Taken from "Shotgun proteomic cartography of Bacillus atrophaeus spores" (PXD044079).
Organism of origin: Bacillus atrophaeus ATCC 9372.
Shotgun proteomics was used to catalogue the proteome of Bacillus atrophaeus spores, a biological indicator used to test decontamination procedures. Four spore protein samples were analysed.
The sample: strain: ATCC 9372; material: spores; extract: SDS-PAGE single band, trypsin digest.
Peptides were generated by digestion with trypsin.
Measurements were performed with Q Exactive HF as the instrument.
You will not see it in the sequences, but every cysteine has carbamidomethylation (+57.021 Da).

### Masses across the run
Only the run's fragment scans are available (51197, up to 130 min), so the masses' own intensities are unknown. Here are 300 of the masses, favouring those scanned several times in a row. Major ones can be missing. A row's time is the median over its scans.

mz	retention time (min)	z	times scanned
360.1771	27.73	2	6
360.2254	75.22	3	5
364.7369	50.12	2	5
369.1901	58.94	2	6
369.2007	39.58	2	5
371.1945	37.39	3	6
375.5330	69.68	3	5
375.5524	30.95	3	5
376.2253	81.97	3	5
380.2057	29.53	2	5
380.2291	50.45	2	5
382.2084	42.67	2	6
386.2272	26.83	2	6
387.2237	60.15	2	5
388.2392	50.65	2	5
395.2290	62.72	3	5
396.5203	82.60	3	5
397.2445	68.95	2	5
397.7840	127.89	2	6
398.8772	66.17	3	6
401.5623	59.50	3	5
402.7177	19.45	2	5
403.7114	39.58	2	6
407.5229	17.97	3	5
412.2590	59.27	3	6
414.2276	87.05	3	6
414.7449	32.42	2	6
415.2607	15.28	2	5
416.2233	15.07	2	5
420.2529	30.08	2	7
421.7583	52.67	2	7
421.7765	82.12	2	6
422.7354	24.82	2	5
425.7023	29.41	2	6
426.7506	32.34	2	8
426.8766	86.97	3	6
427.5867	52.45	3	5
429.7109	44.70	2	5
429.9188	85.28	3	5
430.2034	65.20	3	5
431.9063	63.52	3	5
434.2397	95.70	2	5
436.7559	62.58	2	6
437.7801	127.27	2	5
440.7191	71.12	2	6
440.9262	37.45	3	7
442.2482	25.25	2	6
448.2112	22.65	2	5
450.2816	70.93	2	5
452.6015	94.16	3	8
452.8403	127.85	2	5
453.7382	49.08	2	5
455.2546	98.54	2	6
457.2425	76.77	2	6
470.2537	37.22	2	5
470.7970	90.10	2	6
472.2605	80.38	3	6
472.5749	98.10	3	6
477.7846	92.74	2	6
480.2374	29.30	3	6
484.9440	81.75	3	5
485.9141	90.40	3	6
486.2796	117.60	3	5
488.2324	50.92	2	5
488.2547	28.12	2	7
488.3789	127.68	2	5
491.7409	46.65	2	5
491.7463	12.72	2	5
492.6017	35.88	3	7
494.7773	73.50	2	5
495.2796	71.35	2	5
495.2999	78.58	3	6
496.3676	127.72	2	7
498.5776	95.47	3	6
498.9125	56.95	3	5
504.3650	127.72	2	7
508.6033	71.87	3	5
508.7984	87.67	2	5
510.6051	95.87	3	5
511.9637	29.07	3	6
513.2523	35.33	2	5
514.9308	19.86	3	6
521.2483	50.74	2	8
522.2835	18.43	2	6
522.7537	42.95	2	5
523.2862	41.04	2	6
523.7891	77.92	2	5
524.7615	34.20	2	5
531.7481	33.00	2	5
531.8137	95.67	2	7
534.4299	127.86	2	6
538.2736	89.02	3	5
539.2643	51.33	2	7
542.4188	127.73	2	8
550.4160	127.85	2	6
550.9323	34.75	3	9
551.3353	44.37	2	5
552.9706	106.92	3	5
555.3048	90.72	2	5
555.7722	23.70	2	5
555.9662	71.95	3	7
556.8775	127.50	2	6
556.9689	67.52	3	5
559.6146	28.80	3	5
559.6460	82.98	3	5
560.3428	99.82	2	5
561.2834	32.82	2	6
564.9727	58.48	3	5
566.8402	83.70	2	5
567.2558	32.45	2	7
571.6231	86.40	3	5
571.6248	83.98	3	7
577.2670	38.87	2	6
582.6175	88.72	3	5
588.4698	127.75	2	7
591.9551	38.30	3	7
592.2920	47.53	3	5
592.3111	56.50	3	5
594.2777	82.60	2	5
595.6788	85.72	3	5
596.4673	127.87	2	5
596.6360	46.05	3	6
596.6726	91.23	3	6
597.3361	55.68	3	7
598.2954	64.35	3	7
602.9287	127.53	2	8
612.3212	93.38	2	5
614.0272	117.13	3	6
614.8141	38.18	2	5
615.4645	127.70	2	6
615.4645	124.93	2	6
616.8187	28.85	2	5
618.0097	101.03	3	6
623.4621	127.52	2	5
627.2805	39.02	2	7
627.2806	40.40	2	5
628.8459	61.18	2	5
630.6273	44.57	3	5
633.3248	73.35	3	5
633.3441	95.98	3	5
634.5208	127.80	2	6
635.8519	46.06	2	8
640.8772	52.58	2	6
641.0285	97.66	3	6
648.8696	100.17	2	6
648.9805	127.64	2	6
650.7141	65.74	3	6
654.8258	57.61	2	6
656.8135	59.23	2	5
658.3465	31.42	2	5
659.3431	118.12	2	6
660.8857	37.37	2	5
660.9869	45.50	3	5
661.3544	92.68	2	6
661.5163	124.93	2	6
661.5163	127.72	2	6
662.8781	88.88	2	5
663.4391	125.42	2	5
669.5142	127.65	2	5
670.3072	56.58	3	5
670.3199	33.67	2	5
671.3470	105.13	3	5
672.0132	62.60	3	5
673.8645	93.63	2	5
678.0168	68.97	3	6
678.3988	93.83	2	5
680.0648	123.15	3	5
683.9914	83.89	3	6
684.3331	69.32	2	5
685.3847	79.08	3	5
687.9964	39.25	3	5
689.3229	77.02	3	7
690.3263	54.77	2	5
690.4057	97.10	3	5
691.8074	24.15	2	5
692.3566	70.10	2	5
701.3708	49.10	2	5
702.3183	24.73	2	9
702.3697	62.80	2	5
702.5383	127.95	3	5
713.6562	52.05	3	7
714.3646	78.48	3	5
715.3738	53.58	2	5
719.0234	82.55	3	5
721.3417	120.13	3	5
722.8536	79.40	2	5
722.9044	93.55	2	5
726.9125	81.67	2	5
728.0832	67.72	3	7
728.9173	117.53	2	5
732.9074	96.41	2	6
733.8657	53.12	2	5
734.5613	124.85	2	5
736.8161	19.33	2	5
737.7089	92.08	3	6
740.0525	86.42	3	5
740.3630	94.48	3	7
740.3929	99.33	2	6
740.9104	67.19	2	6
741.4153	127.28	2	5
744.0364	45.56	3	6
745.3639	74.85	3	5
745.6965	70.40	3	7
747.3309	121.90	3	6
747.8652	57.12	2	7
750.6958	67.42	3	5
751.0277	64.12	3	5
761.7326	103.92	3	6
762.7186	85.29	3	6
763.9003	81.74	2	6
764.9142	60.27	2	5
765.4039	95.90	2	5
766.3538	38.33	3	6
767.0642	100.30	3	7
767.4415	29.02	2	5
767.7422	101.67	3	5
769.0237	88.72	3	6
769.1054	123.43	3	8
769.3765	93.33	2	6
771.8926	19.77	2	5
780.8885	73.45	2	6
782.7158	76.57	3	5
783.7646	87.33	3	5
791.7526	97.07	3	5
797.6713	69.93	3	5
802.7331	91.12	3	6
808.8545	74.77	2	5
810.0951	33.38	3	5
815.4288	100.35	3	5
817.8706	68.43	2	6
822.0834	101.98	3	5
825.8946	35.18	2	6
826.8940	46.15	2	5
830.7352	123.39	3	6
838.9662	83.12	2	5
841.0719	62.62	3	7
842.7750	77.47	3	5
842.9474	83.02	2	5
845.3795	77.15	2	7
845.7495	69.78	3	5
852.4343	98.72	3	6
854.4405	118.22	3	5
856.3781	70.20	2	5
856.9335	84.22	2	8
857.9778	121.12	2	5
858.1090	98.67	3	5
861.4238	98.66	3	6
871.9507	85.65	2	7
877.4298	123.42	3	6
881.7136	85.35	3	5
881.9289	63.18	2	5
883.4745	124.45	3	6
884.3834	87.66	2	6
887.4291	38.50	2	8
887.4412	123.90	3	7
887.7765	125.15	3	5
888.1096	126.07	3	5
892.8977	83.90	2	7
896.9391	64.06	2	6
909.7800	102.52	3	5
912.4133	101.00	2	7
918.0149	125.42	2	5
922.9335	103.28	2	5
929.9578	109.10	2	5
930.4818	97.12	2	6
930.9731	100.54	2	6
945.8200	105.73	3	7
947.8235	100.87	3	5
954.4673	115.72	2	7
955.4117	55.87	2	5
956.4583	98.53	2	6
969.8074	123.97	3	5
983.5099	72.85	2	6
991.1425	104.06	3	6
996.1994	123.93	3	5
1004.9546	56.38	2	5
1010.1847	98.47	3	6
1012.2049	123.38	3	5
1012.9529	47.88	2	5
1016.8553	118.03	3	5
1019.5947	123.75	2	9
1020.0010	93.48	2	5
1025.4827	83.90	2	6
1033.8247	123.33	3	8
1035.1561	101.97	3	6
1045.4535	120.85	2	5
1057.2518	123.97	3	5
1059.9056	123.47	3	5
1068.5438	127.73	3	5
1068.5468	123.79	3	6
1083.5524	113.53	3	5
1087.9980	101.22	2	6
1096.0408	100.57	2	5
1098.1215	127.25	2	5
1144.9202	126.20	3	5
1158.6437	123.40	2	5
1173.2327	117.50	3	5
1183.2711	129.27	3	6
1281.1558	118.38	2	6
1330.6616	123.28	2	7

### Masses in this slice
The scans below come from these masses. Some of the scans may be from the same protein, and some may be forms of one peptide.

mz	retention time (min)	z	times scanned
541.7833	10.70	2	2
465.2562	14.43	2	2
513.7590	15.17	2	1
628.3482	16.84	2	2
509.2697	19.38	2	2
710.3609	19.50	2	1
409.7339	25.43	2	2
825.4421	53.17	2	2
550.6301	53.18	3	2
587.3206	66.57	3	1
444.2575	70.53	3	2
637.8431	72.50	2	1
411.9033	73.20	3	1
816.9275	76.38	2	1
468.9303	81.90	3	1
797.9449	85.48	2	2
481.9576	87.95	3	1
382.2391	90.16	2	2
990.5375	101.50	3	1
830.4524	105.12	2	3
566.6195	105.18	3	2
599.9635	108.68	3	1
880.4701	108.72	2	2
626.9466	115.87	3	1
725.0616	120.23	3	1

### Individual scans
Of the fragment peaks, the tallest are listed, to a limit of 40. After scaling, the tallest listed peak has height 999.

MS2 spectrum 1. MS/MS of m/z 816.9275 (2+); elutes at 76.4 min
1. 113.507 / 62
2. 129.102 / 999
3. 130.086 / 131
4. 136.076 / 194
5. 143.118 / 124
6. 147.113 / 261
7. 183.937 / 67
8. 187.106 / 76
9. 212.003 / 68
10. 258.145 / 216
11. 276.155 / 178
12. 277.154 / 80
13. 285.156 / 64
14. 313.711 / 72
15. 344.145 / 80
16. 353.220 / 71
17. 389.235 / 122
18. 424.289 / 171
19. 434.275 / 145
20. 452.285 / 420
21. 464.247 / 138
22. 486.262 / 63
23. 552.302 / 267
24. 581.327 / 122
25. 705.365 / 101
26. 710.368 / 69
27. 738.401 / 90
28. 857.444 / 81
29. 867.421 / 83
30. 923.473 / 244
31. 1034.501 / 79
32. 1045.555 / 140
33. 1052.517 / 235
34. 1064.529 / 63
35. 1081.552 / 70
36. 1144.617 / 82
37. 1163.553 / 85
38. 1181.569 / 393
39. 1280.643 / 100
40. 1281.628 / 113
Possible identities:
* [Gln->pyro-Glu]-QIKVEEGQSVYIEK, 0.99
Peaks accounted for:
* 147.113 = y1
* 276.155 = y2
* 389.235 = y3
* 552.302 = y4
* 738.401 = y6
* 923.473 = y8
* 1052.517 = y9
* 1181.569 = y10
* 1280.643 = y11
* 353.220 = b3
* 452.285 = b4
* 581.327 = b5
* 710.368 = b6
* 1081.552 = b10
* 129.102 = y1-H2O
* 130.086 = y1-NH3
* 258.145 = y2-H2O
* 1034.501 = y9-H2O
* 1163.553 = y10-H2O
* 434.275 = b4-H2O
* 1064.529 = b10-NH3
* 424.289 = a4
* 187.106 = internal SV
* 277.154 = internal YI
* 136.076 = Y immonium

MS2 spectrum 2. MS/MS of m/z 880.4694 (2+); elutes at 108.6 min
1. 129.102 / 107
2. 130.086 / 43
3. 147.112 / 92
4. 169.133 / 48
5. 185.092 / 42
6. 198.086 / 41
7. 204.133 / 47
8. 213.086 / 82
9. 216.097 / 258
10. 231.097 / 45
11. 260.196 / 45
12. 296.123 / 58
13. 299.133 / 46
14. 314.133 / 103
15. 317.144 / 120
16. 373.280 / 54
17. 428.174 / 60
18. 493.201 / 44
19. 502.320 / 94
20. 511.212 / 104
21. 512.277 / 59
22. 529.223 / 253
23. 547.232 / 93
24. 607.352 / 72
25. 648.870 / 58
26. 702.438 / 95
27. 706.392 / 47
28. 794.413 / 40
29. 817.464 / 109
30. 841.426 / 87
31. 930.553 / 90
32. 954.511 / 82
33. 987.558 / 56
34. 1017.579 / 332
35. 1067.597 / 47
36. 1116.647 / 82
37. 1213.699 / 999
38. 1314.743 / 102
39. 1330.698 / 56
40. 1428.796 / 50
Possible identities:
* ETTNTPVSLDSIELIK, 0.99
Peaks accounted for:
* 147.112 = y1
* 260.196 = y2
* 373.280 = y3
* 502.320 = y4
* 702.438 = y6
* 817.464 = y7
* 930.553 = y8
* 1017.579 = y9
* 1116.647 = y10
* 1213.699 = y11
* 607.352 = y11 2+
* 1314.743 = y12
* 1428.796 = y13
* 231.097 = b2
* 547.232 = b5
* 129.102 = y1-H2O
* 130.086 = y1-NH3
* 648.870 = y12-H2O 2+
* 706.392 = y13-NH3 2+
* 213.086 = b2-H2O
* 314.133 = b3-H2O
* 428.174 = b4-H2O
* 529.223 = b5-H2O
* 198.086 = internal TN-H2O
* 216.097 = internal TN
* 299.133 = internal TTN-H2O
* 317.144 = internal TTN

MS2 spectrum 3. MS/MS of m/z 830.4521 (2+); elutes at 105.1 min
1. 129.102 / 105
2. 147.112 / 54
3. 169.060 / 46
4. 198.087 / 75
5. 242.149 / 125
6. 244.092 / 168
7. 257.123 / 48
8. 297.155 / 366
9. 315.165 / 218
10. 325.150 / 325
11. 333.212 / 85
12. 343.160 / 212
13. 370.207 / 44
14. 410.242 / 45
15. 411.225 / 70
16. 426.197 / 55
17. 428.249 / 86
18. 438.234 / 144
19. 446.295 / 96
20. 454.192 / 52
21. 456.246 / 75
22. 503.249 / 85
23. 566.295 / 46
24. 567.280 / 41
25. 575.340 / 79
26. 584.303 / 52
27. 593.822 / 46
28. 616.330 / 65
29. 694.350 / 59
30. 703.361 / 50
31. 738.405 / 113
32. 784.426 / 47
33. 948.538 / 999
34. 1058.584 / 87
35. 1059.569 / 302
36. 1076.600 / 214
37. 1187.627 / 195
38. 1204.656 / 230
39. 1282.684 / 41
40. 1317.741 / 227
Possible identities:
* EGGVLQQPLYELSVK, 0.99
Peaks accounted for:
* 147.112 = y1
* 333.212 = y3
* 446.295 = y4
* 575.340 = y5
* 738.405 = y6
* 948.538 = y8
* 1076.600 = y9
* 1204.656 = y10
* 1317.741 = y11
* 244.092 = b3
* 343.160 = b4
* 456.246 = b5
* 584.303 = b6
* 129.102 = y1-H2O
* 1058.584 = y9-H2O
* 1059.569 = y9-NH3
* 1187.627 = y10-NH3
* 593.822 = y10-H2O 2+
* 169.060 = b2-H2O
* 325.150 = b4-H2O
* 438.234 = b5-H2O
* 566.295 = b6-H2O
* 567.280 = b6-NH3
* 694.350 = b7-H2O
* 315.165 = a4
* 428.249 = a5
* 242.149 = internal LQ
* 257.123 = internal QQ
* 370.207 = internal LQQ
* 503.249 = internal PLYE
* 616.330 = internal PLYEL
* 703.361 = internal PLYELS

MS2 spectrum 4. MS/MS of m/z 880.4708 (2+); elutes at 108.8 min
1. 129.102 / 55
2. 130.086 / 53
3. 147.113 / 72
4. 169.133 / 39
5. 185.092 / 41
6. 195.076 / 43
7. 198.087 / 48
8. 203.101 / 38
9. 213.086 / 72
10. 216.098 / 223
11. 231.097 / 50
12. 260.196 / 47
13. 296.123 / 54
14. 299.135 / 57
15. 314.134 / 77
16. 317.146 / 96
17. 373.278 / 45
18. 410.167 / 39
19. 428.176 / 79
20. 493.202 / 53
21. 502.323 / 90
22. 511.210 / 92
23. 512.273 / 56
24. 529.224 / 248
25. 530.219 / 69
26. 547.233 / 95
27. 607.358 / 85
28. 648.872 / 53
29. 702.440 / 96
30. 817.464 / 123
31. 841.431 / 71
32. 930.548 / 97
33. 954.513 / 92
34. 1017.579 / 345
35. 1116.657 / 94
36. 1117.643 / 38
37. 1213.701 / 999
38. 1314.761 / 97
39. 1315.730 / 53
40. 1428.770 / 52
Same precursor as scan 2 and at about the same time. The peaks in common include scan 2's y4, y6, y7, y8, y9, y10, y11 and y11 2+.
Possible identities:
* ETTNTPVSLDSIELIK, 0.99
Peaks accounted for:
* 147.113 = y1
* 260.196 = y2
* 373.278 = y3
* 502.323 = y4
* 702.440 = y6
* 817.464 = y7
* 930.548 = y8
* 1017.579 = y9
* 1116.657 = y10
* 1213.701 = y11
* 607.358 = y11 2+
* 231.097 = b2
* 547.233 = b5
* 129.102 = y1-H2O
* 130.086 = y1-NH3
* 648.872 = y12-H2O 2+
* 213.086 = b2-H2O
* 314.134 = b3-H2O
* 428.176 = b4-H2O
* 529.224 = b5-H2O
* 203.101 = a2
* 198.087 = internal TN-H2O
* 216.098 = internal TN
* 299.135 = internal TTN-H2O
* 317.146 = internal TTN
* 512.273 = internal PVSLD

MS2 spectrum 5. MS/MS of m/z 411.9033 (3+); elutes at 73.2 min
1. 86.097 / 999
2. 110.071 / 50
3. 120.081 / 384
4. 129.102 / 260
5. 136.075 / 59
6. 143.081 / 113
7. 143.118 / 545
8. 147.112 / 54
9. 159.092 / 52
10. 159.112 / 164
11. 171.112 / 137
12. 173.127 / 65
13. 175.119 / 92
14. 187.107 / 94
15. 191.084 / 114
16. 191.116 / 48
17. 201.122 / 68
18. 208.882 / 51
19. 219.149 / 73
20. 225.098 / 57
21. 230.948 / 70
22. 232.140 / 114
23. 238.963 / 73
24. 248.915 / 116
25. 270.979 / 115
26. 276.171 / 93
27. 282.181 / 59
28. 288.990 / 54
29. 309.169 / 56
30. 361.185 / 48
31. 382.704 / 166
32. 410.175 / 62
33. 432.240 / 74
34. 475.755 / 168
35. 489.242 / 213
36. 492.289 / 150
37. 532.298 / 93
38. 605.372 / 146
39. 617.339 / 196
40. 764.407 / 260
Possible identities:
* GLLSVFKQEGR, 0.99
Peaks accounted for:
* 175.119 = y1
* 232.140 = y2
* 361.185 = y3
* 489.242 = y4
* 617.339 = y5
* 309.169 = y5 2+
* 764.407 = y6
* 382.704 = y6 2+
* 432.240 = y7 2+
* 475.755 = y8 2+
* 532.298 = y9 2+
* 171.112 = b2
* 143.118 = a2
* 159.112 = internal SV-CO
* 173.127 = internal LS-CO
* 187.107 = internal SV
* 201.122 = internal LS
* 276.171 = internal FK
* 86.097 = L/I immonium
* 120.081 = F immonium

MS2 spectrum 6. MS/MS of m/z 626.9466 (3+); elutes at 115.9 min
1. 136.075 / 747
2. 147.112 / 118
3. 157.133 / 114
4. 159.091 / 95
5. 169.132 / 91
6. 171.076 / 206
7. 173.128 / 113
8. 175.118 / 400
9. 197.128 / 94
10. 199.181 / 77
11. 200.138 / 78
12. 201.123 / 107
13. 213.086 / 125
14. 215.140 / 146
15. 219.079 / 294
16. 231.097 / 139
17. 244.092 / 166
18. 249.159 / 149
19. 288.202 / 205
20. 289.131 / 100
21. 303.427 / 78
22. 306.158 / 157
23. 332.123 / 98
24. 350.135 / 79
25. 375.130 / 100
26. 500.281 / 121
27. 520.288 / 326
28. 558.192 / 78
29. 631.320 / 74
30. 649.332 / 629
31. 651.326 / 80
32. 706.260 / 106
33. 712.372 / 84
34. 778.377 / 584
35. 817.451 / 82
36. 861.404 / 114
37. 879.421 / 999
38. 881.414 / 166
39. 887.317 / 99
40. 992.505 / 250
Possible identities:
* DMQDSFYITEETLMR, 0.99
Peaks accounted for:
* 175.118 = y1
* 306.158 = y2
* 520.288 = y4
* 649.332 = y5
* 778.377 = y6
* 879.421 = y7
* 992.505 = y8
* 375.130 = b3
* 887.317 = b7
* 289.131 = y2-NH3
* 631.320 = y5-H2O
* 861.404 = y7-H2O
* 219.079 = a2
* 197.128 = internal IT-H2O
* 213.086 = internal TE-H2O
* 215.140 = internal IT
* 231.097 = internal TE
* 244.092 = internal QD
* 332.123 = internal DSF-H2O
* 350.135 = internal DSF
* 136.075 = Y immonium

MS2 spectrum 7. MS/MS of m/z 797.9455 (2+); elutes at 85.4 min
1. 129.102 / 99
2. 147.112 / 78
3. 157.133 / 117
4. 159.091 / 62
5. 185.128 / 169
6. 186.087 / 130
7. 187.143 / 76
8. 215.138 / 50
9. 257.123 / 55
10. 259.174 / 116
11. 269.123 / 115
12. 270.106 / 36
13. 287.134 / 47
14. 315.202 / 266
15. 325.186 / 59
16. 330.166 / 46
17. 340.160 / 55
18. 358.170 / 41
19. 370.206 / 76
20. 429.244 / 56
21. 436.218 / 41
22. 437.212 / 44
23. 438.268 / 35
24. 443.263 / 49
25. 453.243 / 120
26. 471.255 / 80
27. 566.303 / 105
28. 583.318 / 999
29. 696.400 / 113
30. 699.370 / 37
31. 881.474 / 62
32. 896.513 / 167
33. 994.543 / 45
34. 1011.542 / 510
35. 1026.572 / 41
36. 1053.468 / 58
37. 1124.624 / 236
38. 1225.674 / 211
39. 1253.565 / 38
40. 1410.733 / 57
Possible identities:
* LAGQTIDVTLPGNPAK, 0.99
Peaks accounted for:
* 147.112 = y1
* 315.202 = y3
* 429.244 = y4
* 583.318 = y6
* 696.400 = y7
* 896.513 = y9
* 1011.542 = y10
* 1124.624 = y11
* 1225.674 = y12
* 185.128 = b2
* 370.206 = b4
* 471.255 = b5
* 699.370 = b7
* 129.102 = y1-H2O
* 453.243 = b5-H2O
* 881.474 = b9-H2O
* 994.543 = b10-H2O
* 157.133 = a2
* 186.087 = internal GQ
* 187.143 = internal TI-CO
* 215.138 = internal TI
* 257.123 = internal AGQ
* 269.123 = internal PGN
* 287.134 = internal GQT
* 330.166 = internal TID
* 340.160 = internal GNPA
* 358.170 = internal AGQT
* 437.212 = internal PGNPA

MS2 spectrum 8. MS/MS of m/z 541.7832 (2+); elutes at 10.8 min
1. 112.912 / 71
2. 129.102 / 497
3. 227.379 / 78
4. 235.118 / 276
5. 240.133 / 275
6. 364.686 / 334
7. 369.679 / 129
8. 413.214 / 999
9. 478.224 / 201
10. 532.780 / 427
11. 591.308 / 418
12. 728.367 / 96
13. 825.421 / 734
Possible identities:
* EKPHLSSER, 0.99
Peaks accounted for:
* 478.224 = y4
* 591.308 = y5
* 728.367 = y6
* 364.686 = y6 2+
* 825.421 = y7
* 413.214 = y7 2+
* 240.133 = b2-H2O
* 532.780 = p-H2O 2+
* 235.118 = internal PH

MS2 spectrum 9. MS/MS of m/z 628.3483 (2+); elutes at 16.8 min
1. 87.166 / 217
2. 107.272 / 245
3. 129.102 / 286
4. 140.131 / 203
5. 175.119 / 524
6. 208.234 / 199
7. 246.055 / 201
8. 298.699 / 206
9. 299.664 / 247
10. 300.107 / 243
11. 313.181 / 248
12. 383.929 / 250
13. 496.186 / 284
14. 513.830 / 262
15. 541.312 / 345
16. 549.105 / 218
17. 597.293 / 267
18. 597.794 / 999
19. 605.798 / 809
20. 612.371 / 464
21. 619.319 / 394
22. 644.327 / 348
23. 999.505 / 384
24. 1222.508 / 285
Possible identities:
* KKEEEPPTIGK, 0.60
Peaks accounted for:
* 612.371 = y6
* 999.505 = y9
* 644.327 = b5
* 129.102 = y1-H2O

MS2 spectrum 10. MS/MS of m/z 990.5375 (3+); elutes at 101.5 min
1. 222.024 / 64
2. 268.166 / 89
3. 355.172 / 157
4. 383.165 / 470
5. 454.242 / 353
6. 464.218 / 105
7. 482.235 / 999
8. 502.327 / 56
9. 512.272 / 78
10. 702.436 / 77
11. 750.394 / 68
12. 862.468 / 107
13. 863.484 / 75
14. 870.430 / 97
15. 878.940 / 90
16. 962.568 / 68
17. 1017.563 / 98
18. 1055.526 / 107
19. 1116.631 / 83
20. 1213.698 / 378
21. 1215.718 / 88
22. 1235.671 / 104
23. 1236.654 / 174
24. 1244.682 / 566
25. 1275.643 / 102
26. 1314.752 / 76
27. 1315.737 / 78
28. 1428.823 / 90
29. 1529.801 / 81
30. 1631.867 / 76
Compared with scan 4, this peptide measures about 1209.66 Da heavier. The peaks in common include that scan's y4, y6, y9 and y11.
Possible identities:
* TSGHVPGIIYGKETTNTPVSLDSIELIK, 0.90
Peaks accounted for:
* 502.327 = y4
* 702.436 = y6
* 1017.563 = y9
* 1116.631 = y10
* 1213.698 = y11
* 1314.752 = y12
* 1428.823 = y13
* 1244.682 = y23 2+
* 383.165 = b4
* 482.235 = b5
* 862.468 = b9
* 878.940 = b17 2+
* 1235.671 = y23-H2O 2+
* 464.218 = b5-H2O
* 870.430 = b17-NH3 2+
* 355.172 = a4
* 454.242 = a5
* 268.166 = internal PGI
* 512.272 = internal PVSLD

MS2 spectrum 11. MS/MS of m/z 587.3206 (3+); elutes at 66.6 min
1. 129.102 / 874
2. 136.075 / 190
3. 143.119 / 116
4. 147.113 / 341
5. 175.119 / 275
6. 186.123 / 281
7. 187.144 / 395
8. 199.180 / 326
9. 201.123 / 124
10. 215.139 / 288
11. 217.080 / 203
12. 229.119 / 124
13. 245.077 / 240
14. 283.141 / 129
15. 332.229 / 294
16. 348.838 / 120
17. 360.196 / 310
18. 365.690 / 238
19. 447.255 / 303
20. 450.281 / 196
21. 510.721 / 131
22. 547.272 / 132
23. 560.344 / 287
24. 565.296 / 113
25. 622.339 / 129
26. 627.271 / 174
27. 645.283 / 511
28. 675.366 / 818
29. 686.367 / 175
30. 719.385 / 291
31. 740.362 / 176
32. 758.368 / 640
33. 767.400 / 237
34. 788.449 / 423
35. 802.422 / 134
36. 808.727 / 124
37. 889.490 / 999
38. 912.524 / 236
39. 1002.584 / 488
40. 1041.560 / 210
Possible identities:
* DEGKNTIITIDIDGKK, 0.99
Peaks accounted for:
* 147.113 = y1
* 332.229 = y3
* 447.255 = y4
* 560.344 = y5
* 675.366 = y6
* 788.449 = y7
* 889.490 = y8
* 1002.584 = y9
* 245.077 = b2
* 645.283 = b6
* 758.368 = b7
* 129.102 = y1-H2O
* 627.271 = b6-H2O
* 740.362 = b7-H2O
* 217.080 = a2
* 186.123 = internal GK
* 187.144 = internal TI-CO
* 201.123 = internal ID-CO
* 215.139 = internal TI
* 229.119 = internal ID

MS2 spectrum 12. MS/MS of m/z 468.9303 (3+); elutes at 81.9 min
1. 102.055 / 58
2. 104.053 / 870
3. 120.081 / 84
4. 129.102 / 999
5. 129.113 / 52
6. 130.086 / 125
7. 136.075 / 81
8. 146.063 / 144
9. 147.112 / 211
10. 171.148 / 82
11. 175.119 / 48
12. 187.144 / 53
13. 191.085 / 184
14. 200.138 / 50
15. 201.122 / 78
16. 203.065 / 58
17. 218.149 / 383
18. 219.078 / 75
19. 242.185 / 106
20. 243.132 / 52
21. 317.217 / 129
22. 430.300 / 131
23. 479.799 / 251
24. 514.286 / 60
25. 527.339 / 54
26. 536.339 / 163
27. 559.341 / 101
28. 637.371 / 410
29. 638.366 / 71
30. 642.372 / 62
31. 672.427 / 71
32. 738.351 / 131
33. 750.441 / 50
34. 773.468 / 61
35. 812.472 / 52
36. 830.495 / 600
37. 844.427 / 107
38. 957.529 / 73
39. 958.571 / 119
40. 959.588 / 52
Possible identities:
* MSDLKGTLELVAK, 0.99
Peaks accounted for:
* 147.112 = y1
* 218.149 = y2
* 317.217 = y3
* 430.300 = y4
* 559.341 = y5
* 672.427 = y6
* 773.468 = y7
* 830.495 = y8
* 479.799 = y9 2+
* 536.339 = y10 2+
* 637.371 = y12 2+
* 219.078 = b2
* 129.102 = y1-H2O
* 130.086 = y1-NH3
* 200.138 = y2-H2O
* 201.122 = y2-NH3
* 527.339 = y10-H2O 2+
* 191.085 = a2
* 203.065 = internal SD
* 242.185 = internal LK
* 243.132 = internal LE
* 102.055 = E immonium
* 104.053 = M immonium

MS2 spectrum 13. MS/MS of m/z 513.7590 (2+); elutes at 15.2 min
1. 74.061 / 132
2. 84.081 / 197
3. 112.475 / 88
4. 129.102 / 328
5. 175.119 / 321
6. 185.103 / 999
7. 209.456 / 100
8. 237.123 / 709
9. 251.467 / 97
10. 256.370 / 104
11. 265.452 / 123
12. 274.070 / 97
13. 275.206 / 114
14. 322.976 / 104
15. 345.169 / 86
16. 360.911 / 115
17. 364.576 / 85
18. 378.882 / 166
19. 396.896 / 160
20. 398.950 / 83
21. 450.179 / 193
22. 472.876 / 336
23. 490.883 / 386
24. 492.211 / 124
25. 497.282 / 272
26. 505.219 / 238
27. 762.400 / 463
Possible identities:
* TYDTDGVKK, 0.90
Peaks accounted for:
* 275.206 = y2
* 762.400 = y7
* 129.102 = y1-H2O
* 74.061 = a1
* 237.123 = a2
* 84.081 = K-NH3 immonium

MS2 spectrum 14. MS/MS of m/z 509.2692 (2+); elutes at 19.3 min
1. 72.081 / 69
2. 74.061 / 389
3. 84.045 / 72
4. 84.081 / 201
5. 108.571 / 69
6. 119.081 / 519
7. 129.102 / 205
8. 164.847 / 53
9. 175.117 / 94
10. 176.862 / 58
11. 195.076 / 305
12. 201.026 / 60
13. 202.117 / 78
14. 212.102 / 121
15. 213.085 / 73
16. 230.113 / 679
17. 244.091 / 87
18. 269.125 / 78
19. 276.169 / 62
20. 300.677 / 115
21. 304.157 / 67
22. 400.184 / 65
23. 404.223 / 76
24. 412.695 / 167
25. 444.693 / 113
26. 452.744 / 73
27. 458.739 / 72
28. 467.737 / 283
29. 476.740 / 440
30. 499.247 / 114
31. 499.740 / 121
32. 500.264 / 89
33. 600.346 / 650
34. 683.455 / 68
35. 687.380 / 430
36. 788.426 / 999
Possible identities:
* TQTSPVQTR, 0.99
Peaks accounted for:
* 175.117 = y1
* 276.169 = y2
* 404.223 = y3
* 600.346 = y5
* 300.677 = y5 2+
* 687.380 = y6
* 788.426 = y7
* 458.739 = y8 2+
* 230.113 = b2
* 212.102 = b2-H2O
* 213.085 = b2-NH3
* 400.184 = b4-H2O
* 74.061 = a1
* 202.117 = a2
* 500.264 = p-H2O 2+
* 72.081 = V immonium
* 84.045 = Q-NH3 immonium

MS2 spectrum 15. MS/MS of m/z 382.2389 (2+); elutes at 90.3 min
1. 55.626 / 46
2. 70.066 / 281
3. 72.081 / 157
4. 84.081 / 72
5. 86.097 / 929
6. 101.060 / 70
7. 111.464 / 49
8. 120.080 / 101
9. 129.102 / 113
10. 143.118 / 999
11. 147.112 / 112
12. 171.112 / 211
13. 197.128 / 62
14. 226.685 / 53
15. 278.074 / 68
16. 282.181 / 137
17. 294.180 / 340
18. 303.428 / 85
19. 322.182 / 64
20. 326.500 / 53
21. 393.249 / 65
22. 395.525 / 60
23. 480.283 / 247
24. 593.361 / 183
Compared with scan 5, the neutral mass is about 470.22 Da lighter. Shared peaks include that scan's b2. Moved by the same mass: that scan's y5 to 147.112 (y1 here), y6 to 294.180 (y2 here).
Possible identities:
* GLLSVFK, 0.99
Peaks accounted for:
* 147.112 = y1
* 294.180 = y2
* 393.249 = y3
* 480.283 = y4
* 593.361 = y5
* 171.112 = b2
* 129.102 = y1-H2O
* 143.118 = a2
* 72.081 = V immonium
* 84.081 = K-NH3 immonium
* 86.097 = L/I immonium
* 120.080 = F immonium

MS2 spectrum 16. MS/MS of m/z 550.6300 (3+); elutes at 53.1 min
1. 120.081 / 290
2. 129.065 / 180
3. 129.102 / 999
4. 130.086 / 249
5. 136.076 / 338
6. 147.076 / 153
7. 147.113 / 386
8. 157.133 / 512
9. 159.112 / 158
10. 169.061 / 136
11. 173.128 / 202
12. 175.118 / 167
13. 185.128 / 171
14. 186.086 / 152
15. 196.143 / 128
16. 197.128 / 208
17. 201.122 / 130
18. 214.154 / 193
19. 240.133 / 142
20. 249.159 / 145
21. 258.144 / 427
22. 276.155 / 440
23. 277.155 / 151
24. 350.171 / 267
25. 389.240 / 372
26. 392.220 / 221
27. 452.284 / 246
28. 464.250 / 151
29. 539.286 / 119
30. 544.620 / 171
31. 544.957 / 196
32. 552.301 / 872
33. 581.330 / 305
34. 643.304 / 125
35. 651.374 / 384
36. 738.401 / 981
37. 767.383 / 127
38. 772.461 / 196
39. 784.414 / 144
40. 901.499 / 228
Relative to scan 1, this peptide measures about 17.03 Da heavier. Shared peaks include scan 1's y1, y2, y3, y4 and y6.
Possible identities:
* QIKVEEGQSVYIEK, 0.99
Peaks accounted for:
* 147.113 = y1
* 276.155 = y2
* 389.240 = y3
* 552.301 = y4
* 651.374 = y5
* 738.401 = y6
* 784.414 = b7
* 129.102 = y1-H2O
* 130.086 = y1-NH3
* 258.144 = y2-H2O
* 452.284 = b4-NH3
* 581.330 = b5-NH3
* 214.154 = a2
* 544.620 = p-H2O 3+
* 544.957 = p-NH3 3+
* 186.086 = internal GQ
* 249.159 = internal YI-CO
* 277.155 = internal YI
* 350.171 = internal SVY
* 136.076 = Y immonium

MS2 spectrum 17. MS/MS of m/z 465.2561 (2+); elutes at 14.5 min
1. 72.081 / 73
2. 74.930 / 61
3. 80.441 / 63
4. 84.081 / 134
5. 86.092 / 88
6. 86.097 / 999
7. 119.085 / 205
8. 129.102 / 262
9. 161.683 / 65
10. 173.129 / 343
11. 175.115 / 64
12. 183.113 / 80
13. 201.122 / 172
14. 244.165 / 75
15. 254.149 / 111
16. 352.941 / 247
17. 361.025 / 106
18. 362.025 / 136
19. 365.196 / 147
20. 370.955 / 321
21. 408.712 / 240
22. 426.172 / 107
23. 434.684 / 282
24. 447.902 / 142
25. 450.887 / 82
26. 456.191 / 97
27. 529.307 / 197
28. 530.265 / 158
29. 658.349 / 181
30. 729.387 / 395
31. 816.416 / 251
Possible identities:
* LSAEERPK, 0.99
Peaks accounted for:
* 244.165 = y2
* 529.307 = y4
* 658.349 = y5
* 729.387 = y6
* 365.196 = y6 2+
* 816.416 = y7
* 408.712 = y7 2+
* 201.122 = b2
* 129.102 = y1-H2O
* 183.113 = b2-H2O
* 254.149 = b3-H2O
* 173.129 = a2
* 84.081 = K-NH3 immonium
* 86.097 = L/I immonium

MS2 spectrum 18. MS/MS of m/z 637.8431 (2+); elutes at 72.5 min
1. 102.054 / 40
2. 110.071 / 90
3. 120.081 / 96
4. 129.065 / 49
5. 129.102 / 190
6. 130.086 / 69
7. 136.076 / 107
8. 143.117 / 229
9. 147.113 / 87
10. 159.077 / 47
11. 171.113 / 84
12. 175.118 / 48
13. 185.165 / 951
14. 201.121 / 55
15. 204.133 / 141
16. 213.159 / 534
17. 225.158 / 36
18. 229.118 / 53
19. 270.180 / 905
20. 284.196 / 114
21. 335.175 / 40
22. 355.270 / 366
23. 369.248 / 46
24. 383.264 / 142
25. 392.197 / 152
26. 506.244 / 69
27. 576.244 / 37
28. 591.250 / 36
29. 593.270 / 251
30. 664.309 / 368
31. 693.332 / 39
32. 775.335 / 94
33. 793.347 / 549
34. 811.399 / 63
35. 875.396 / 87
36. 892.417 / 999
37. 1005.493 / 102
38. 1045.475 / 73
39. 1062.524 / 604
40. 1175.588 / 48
Possible identities:
* VLGIVEASNGMGK, 0.99
Peaks accounted for:
* 147.113 = y1
* 204.133 = y2
* 335.175 = y3
* 392.197 = y4
* 506.244 = y5
* 593.270 = y6
* 664.309 = y7
* 793.347 = y8
* 892.417 = y9
* 1005.493 = y10
* 1062.524 = y11
* 213.159 = b2
* 270.180 = b3
* 383.264 = b4
* 129.102 = y1-H2O
* 130.086 = y1-NH3
* 576.244 = y6-NH3
* 775.335 = y8-H2O
* 875.396 = y9-NH3
* 185.165 = a2
* 355.270 = a4
* 143.117 = internal LG-CO
* 159.077 = internal AS
* 171.113 = internal LG
* 201.121 = internal VE-CO
* 229.118 = internal VE
* 284.196 = internal LGI
* 102.054 = E immonium

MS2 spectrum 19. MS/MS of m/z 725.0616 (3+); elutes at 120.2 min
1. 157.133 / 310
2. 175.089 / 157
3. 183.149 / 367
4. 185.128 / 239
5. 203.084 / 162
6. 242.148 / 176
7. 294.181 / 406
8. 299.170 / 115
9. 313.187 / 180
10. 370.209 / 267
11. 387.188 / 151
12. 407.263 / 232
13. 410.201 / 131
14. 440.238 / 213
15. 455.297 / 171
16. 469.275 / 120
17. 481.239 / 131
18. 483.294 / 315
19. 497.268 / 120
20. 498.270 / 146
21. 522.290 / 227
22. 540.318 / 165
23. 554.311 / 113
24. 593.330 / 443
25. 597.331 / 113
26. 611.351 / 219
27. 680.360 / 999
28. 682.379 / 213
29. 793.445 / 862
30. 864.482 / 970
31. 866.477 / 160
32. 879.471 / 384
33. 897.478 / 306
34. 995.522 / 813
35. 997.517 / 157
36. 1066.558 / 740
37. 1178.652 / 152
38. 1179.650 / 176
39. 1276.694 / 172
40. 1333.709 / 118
Possible identities:
* ALQGLGAAGTGPIAMALSADLFK, 0.99
Peaks accounted for:
* 294.181 = y2
* 407.263 = y3
* 522.290 = y4
* 593.330 = y5
* 680.360 = y6
* 793.445 = y7
* 864.482 = y8
* 995.522 = y9
* 1066.558 = y10
* 1179.650 = y11
* 1276.694 = y12
* 1333.709 = y13
* 185.128 = b2
* 313.187 = b3
* 370.209 = b4
* 483.294 = b5
* 540.318 = b6
* 611.351 = b7
* 897.478 = b11
* 1178.652 = b14
* 879.471 = b11-H2O
* 157.133 = a2
* 455.297 = a5
* 175.089 = internal AM-CO
* 203.084 = internal AM
* 242.148 = internal LQ
* 299.170 = internal LQG
* 387.188 = internal LSAD

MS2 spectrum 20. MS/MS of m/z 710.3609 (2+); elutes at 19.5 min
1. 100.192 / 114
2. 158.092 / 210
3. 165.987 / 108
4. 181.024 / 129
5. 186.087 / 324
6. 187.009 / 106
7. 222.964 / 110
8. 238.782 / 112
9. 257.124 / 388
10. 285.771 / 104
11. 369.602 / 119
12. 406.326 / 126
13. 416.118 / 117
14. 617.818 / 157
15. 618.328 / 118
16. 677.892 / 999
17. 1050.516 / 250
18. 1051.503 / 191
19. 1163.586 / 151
Possible identities:
* NAALEEEEMKKK, 0.90
Peaks accounted for:
* 1050.516 = y8
* 1163.586 = y9
* 617.818 = y10 2+
* 186.087 = b2
* 257.124 = b3
* 158.092 = a2

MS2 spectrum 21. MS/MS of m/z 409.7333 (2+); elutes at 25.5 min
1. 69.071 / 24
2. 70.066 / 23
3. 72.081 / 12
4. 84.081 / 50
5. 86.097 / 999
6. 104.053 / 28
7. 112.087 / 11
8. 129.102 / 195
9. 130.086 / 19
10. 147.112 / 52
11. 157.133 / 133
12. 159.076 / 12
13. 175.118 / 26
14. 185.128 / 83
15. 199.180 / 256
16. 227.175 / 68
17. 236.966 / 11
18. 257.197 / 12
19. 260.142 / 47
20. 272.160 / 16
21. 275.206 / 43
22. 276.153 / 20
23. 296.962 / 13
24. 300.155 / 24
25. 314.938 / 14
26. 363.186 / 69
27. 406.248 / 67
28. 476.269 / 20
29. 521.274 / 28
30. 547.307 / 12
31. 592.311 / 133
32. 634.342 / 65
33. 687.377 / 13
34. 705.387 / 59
Possible identities:
* IASAISEK, 0.99
Peaks accounted for:
* 147.112 = y1
* 276.153 = y2
* 363.186 = y3
* 476.269 = y4
* 547.307 = y5
* 634.342 = y6
* 185.128 = b2
* 272.160 = b3
* 129.102 = y1-H2O
* 130.086 = y1-NH3
* 157.133 = a2
* 159.076 = internal AS
* 84.081 = K-NH3 immonium
* 86.097 = L/I immonium

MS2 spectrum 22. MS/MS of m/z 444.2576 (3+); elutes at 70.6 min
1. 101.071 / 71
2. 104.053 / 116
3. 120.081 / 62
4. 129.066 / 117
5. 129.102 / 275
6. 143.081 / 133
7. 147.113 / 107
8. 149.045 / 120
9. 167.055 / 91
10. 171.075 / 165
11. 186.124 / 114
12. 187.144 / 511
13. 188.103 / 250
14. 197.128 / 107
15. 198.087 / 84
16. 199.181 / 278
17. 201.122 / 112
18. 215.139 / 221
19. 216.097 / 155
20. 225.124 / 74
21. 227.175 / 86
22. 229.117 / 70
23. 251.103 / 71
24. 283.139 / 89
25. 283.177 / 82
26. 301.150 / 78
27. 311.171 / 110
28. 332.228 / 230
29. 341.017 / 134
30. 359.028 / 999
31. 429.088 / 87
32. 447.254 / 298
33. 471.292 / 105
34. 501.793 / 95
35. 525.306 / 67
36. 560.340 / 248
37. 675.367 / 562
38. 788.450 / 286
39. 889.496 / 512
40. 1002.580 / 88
Compared with scan 11, this peptide measures about 429.19 Da lighter. The peaks in common include that scan's y1, y3, y4, y5, y6, y7, y8 and y9. Shifted by that mass: scan 11's b6 to 216.097 (b2 here).
Possible identities:
* NTIITIDIDGKK, 0.99
Peaks accounted for:
* 147.113 = y1
* 332.228 = y3
* 447.254 = y4
* 560.340 = y5
* 675.367 = y6
* 788.450 = y7
* 889.496 = y8
* 1002.580 = y9
* 501.793 = y9 2+
* 216.097 = b2
* 129.102 = y1-H2O
* 198.087 = b2-H2O
* 311.171 = b3-H2O
* 525.306 = b5-H2O
* 188.103 = a2
* 186.124 = internal GK
* 187.144 = internal TI-CO
* 197.128 = internal TI-H2O
* 199.181 = internal II-CO
* 201.122 = internal ID-CO
* 215.139 = internal TI
* 227.175 = internal II
* 229.117 = internal ID
* 301.150 = internal DGK

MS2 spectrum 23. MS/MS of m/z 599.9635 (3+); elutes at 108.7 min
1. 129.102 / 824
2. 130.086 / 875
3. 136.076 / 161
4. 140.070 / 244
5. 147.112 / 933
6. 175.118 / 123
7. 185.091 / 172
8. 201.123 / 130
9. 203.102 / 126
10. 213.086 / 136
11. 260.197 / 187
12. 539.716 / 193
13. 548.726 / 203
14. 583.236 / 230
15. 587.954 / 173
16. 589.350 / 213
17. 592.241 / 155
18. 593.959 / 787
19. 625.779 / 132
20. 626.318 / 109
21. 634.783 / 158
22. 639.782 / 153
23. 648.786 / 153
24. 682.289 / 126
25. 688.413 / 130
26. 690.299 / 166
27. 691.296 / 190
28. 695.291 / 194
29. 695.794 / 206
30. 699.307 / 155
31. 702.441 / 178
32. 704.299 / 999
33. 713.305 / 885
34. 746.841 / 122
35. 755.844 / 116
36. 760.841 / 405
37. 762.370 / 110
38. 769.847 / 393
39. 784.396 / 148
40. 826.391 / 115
Possible identities:
* ETTNTPVSLDSIELIK with a calcium ion in place of two protons (+37.947 Da); the site is not settled, 0.40
Peaks accounted for:
* 147.112 = y1
* 260.197 = y2
* 702.441 = y6
* 784.396 = y14 2+
* 129.102 = y1-H2O
* 130.086 = y1-NH3
* 213.086 = b2-H2O
* 203.102 = a2
* 593.959 = p-H2O 3+

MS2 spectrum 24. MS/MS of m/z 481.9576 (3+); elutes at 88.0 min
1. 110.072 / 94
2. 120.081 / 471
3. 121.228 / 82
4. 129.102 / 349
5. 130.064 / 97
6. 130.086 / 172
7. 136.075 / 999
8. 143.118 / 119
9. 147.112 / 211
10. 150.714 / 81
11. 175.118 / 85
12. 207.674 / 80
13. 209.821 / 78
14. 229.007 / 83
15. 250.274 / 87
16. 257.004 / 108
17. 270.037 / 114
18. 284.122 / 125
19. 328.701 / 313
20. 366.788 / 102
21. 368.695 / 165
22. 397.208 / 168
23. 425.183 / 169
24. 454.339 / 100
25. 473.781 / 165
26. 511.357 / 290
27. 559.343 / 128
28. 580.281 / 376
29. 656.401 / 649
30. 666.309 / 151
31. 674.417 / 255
Possible identities:
* KLVIGYNPGELLK, 0.99
Peaks accounted for:
* 147.112 = y1
* 559.343 = y5
* 656.401 = y6
* 328.701 = y6 2+
* 454.339 = b4
* 511.357 = b5
* 674.417 = b6
* 129.102 = y1-H2O
* 130.086 = y1-NH3
* 284.122 = internal PGE
* 397.208 = internal PGEL
* 136.075 = Y immonium

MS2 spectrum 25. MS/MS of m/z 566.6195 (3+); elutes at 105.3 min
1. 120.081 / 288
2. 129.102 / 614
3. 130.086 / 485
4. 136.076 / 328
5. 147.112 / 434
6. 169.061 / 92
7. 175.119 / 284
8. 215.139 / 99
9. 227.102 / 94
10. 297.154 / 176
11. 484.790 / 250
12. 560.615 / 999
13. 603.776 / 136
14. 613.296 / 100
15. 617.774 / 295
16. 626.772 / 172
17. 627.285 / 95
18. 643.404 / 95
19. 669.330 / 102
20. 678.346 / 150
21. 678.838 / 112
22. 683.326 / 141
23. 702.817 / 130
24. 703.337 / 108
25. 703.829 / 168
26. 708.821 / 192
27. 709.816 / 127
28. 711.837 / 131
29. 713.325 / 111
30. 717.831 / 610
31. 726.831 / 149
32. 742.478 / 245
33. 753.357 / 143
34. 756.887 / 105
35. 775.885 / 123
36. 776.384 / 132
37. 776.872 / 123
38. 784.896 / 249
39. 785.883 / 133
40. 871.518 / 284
Possible identities:
* EGGVLQQPLYELSVK plus a calcium ion in place of two protons (+37.947 Da), site not determined, 0.40
Peaks accounted for:
* 147.112 = y1
* 613.296 = y5
* 678.346 = y11 2+
* 784.896 = y14 2+
* 129.102 = y1-H2O
* 130.086 = y1-NH3
* 215.139 = y4-NH3 2+
* 669.330 = y11-H2O 2+
* 775.885 = y14-H2O 2+
* 776.384 = y14-NH3 2+
* 169.061 = b2-H2O
* 560.615 = p-H2O 3+
* 136.076 = Y immonium

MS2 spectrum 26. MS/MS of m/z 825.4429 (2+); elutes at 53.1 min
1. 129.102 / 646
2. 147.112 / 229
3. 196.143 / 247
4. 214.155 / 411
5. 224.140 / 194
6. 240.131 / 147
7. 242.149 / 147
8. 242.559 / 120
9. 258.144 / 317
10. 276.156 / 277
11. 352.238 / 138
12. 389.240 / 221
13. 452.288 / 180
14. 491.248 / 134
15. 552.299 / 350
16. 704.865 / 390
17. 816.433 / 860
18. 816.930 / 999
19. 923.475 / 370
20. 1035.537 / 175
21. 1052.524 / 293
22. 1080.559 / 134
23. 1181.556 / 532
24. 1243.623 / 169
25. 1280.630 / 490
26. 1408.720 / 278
Same neutral mass as scan 16, in a different charge state and at about the same time. The peaks in common include that scan's y1, y2, y3 and y4.
Possible identities:
* QIKVEEGQSVYIEK, 0.99
Peaks accounted for:
* 147.112 = y1
* 276.156 = y2
* 389.240 = y3
* 552.299 = y4
* 923.475 = y8
* 1052.524 = y9
* 1181.556 = y10
* 1280.630 = y11
* 1408.720 = y12
* 704.865 = y12 2+
* 242.149 = b2
* 129.102 = y1-H2O
* 258.144 = y2-H2O
* 224.140 = b2-H2O
* 452.288 = b4-NH3
* 491.248 = b9-H2O 2+
* 1080.559 = b10-H2O
* 1243.623 = b11-H2O
* 214.155 = a2
* 816.433 = p-H2O 2+
* 816.930 = p-NH3 2+

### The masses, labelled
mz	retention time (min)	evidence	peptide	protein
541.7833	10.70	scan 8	EKPHLSSER	Efflux transporter (A0ABM5LUR3)
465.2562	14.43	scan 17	LSAEERPK	pheS
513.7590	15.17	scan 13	TYDTDGVKK	Efflux transporter (A0ABM5LUR3)
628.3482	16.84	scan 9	KKEEEPPTIGK (uncertain)	Efflux transporter (A0ABM5LUR3), if the peptide is right
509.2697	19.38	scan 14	TQTSPVQTR	pheS
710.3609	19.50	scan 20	NAALEEEEMKKK	pheS
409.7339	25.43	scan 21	IASAISEK	pheS
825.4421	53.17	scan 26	QIKVEEGQSVYIEK	rplU
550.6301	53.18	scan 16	QIKVEEGQSVYIEK	rplU
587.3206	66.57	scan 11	DEGKNTIITIDIDGKK	rplY
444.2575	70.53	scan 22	NTIITIDIDGKK	rplY
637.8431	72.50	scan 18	VLGIVEASNGMGK	Efflux transporter (A0ABM5LUR3)
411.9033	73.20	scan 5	GLLSVFKQEGR	Efflux transporter (A0ABM5LUR3)
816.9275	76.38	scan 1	[Gln->pyro-Glu]-QIKVEEGQSVYIEK	rplU
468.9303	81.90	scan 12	MSDLKGTLELVAK	pheS
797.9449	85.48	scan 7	LAGQTIDVTLPGNPAK	pheS
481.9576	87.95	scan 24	KLVIGYNPGELLK	Transcriptional regulator of stress (A0ABM5LYW6)
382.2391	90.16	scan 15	GLLSVFK	Efflux transporter (A0ABM5LUR3)
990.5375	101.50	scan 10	TSGHVPGIIYGKETTNTPVSLDSIELIK	rplY
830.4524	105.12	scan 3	EGGVLQQPLYELSVK	rplY
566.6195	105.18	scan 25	EGGVLQQPLYELSVK and a calcium ion in place of two protons (+37.947 Da), position not fixed by the fragments (only a guess)	rplY, if the peptide is right
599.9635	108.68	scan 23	ETTNTPVSLDSIELIK plus a calcium ion in place of two protons (+37.947 Da), site not determined (only a guess)	rplY, if the peptide is right
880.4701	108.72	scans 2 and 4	ETTNTPVSLDSIELIK	rplY
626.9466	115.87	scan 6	DMQDSFYITEETLMR	pheS
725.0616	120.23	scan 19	ALQGLGAAGTGPIAMALSADLFK	Efflux transporter (A0ABM5LUR3)

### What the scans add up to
- Scans 2, 3, 4, 10, 11 and 22: 5 peptides of Large ribosomal subunit protein bL25 (rplY, A0ABM5M3G2). These scans cover residues 22-49, 53-68 and 116-130 of its 205 residues. Scans 23 and 25 may belong here too.
- Scans 5, 8, 13, 15, 18 and 19: 6 peptides of Efflux transporter (BATR1942_03125, A0ABM5LUR3). These scans cover residues 107-129, 136-148, 203-213, 243-251 and 403-411 of its 418 residues. Scan 9 may belong here too.
- Scans 6, 7, 12, 14, 17, 20 and 21: 7 peptides of Phenylalanine--tRNA ligase alpha subunit (pheS, A0ABN3ZGE0). These scans cover residues 49-56, 68-103, 154-177 and 224-236 of its 344 residues.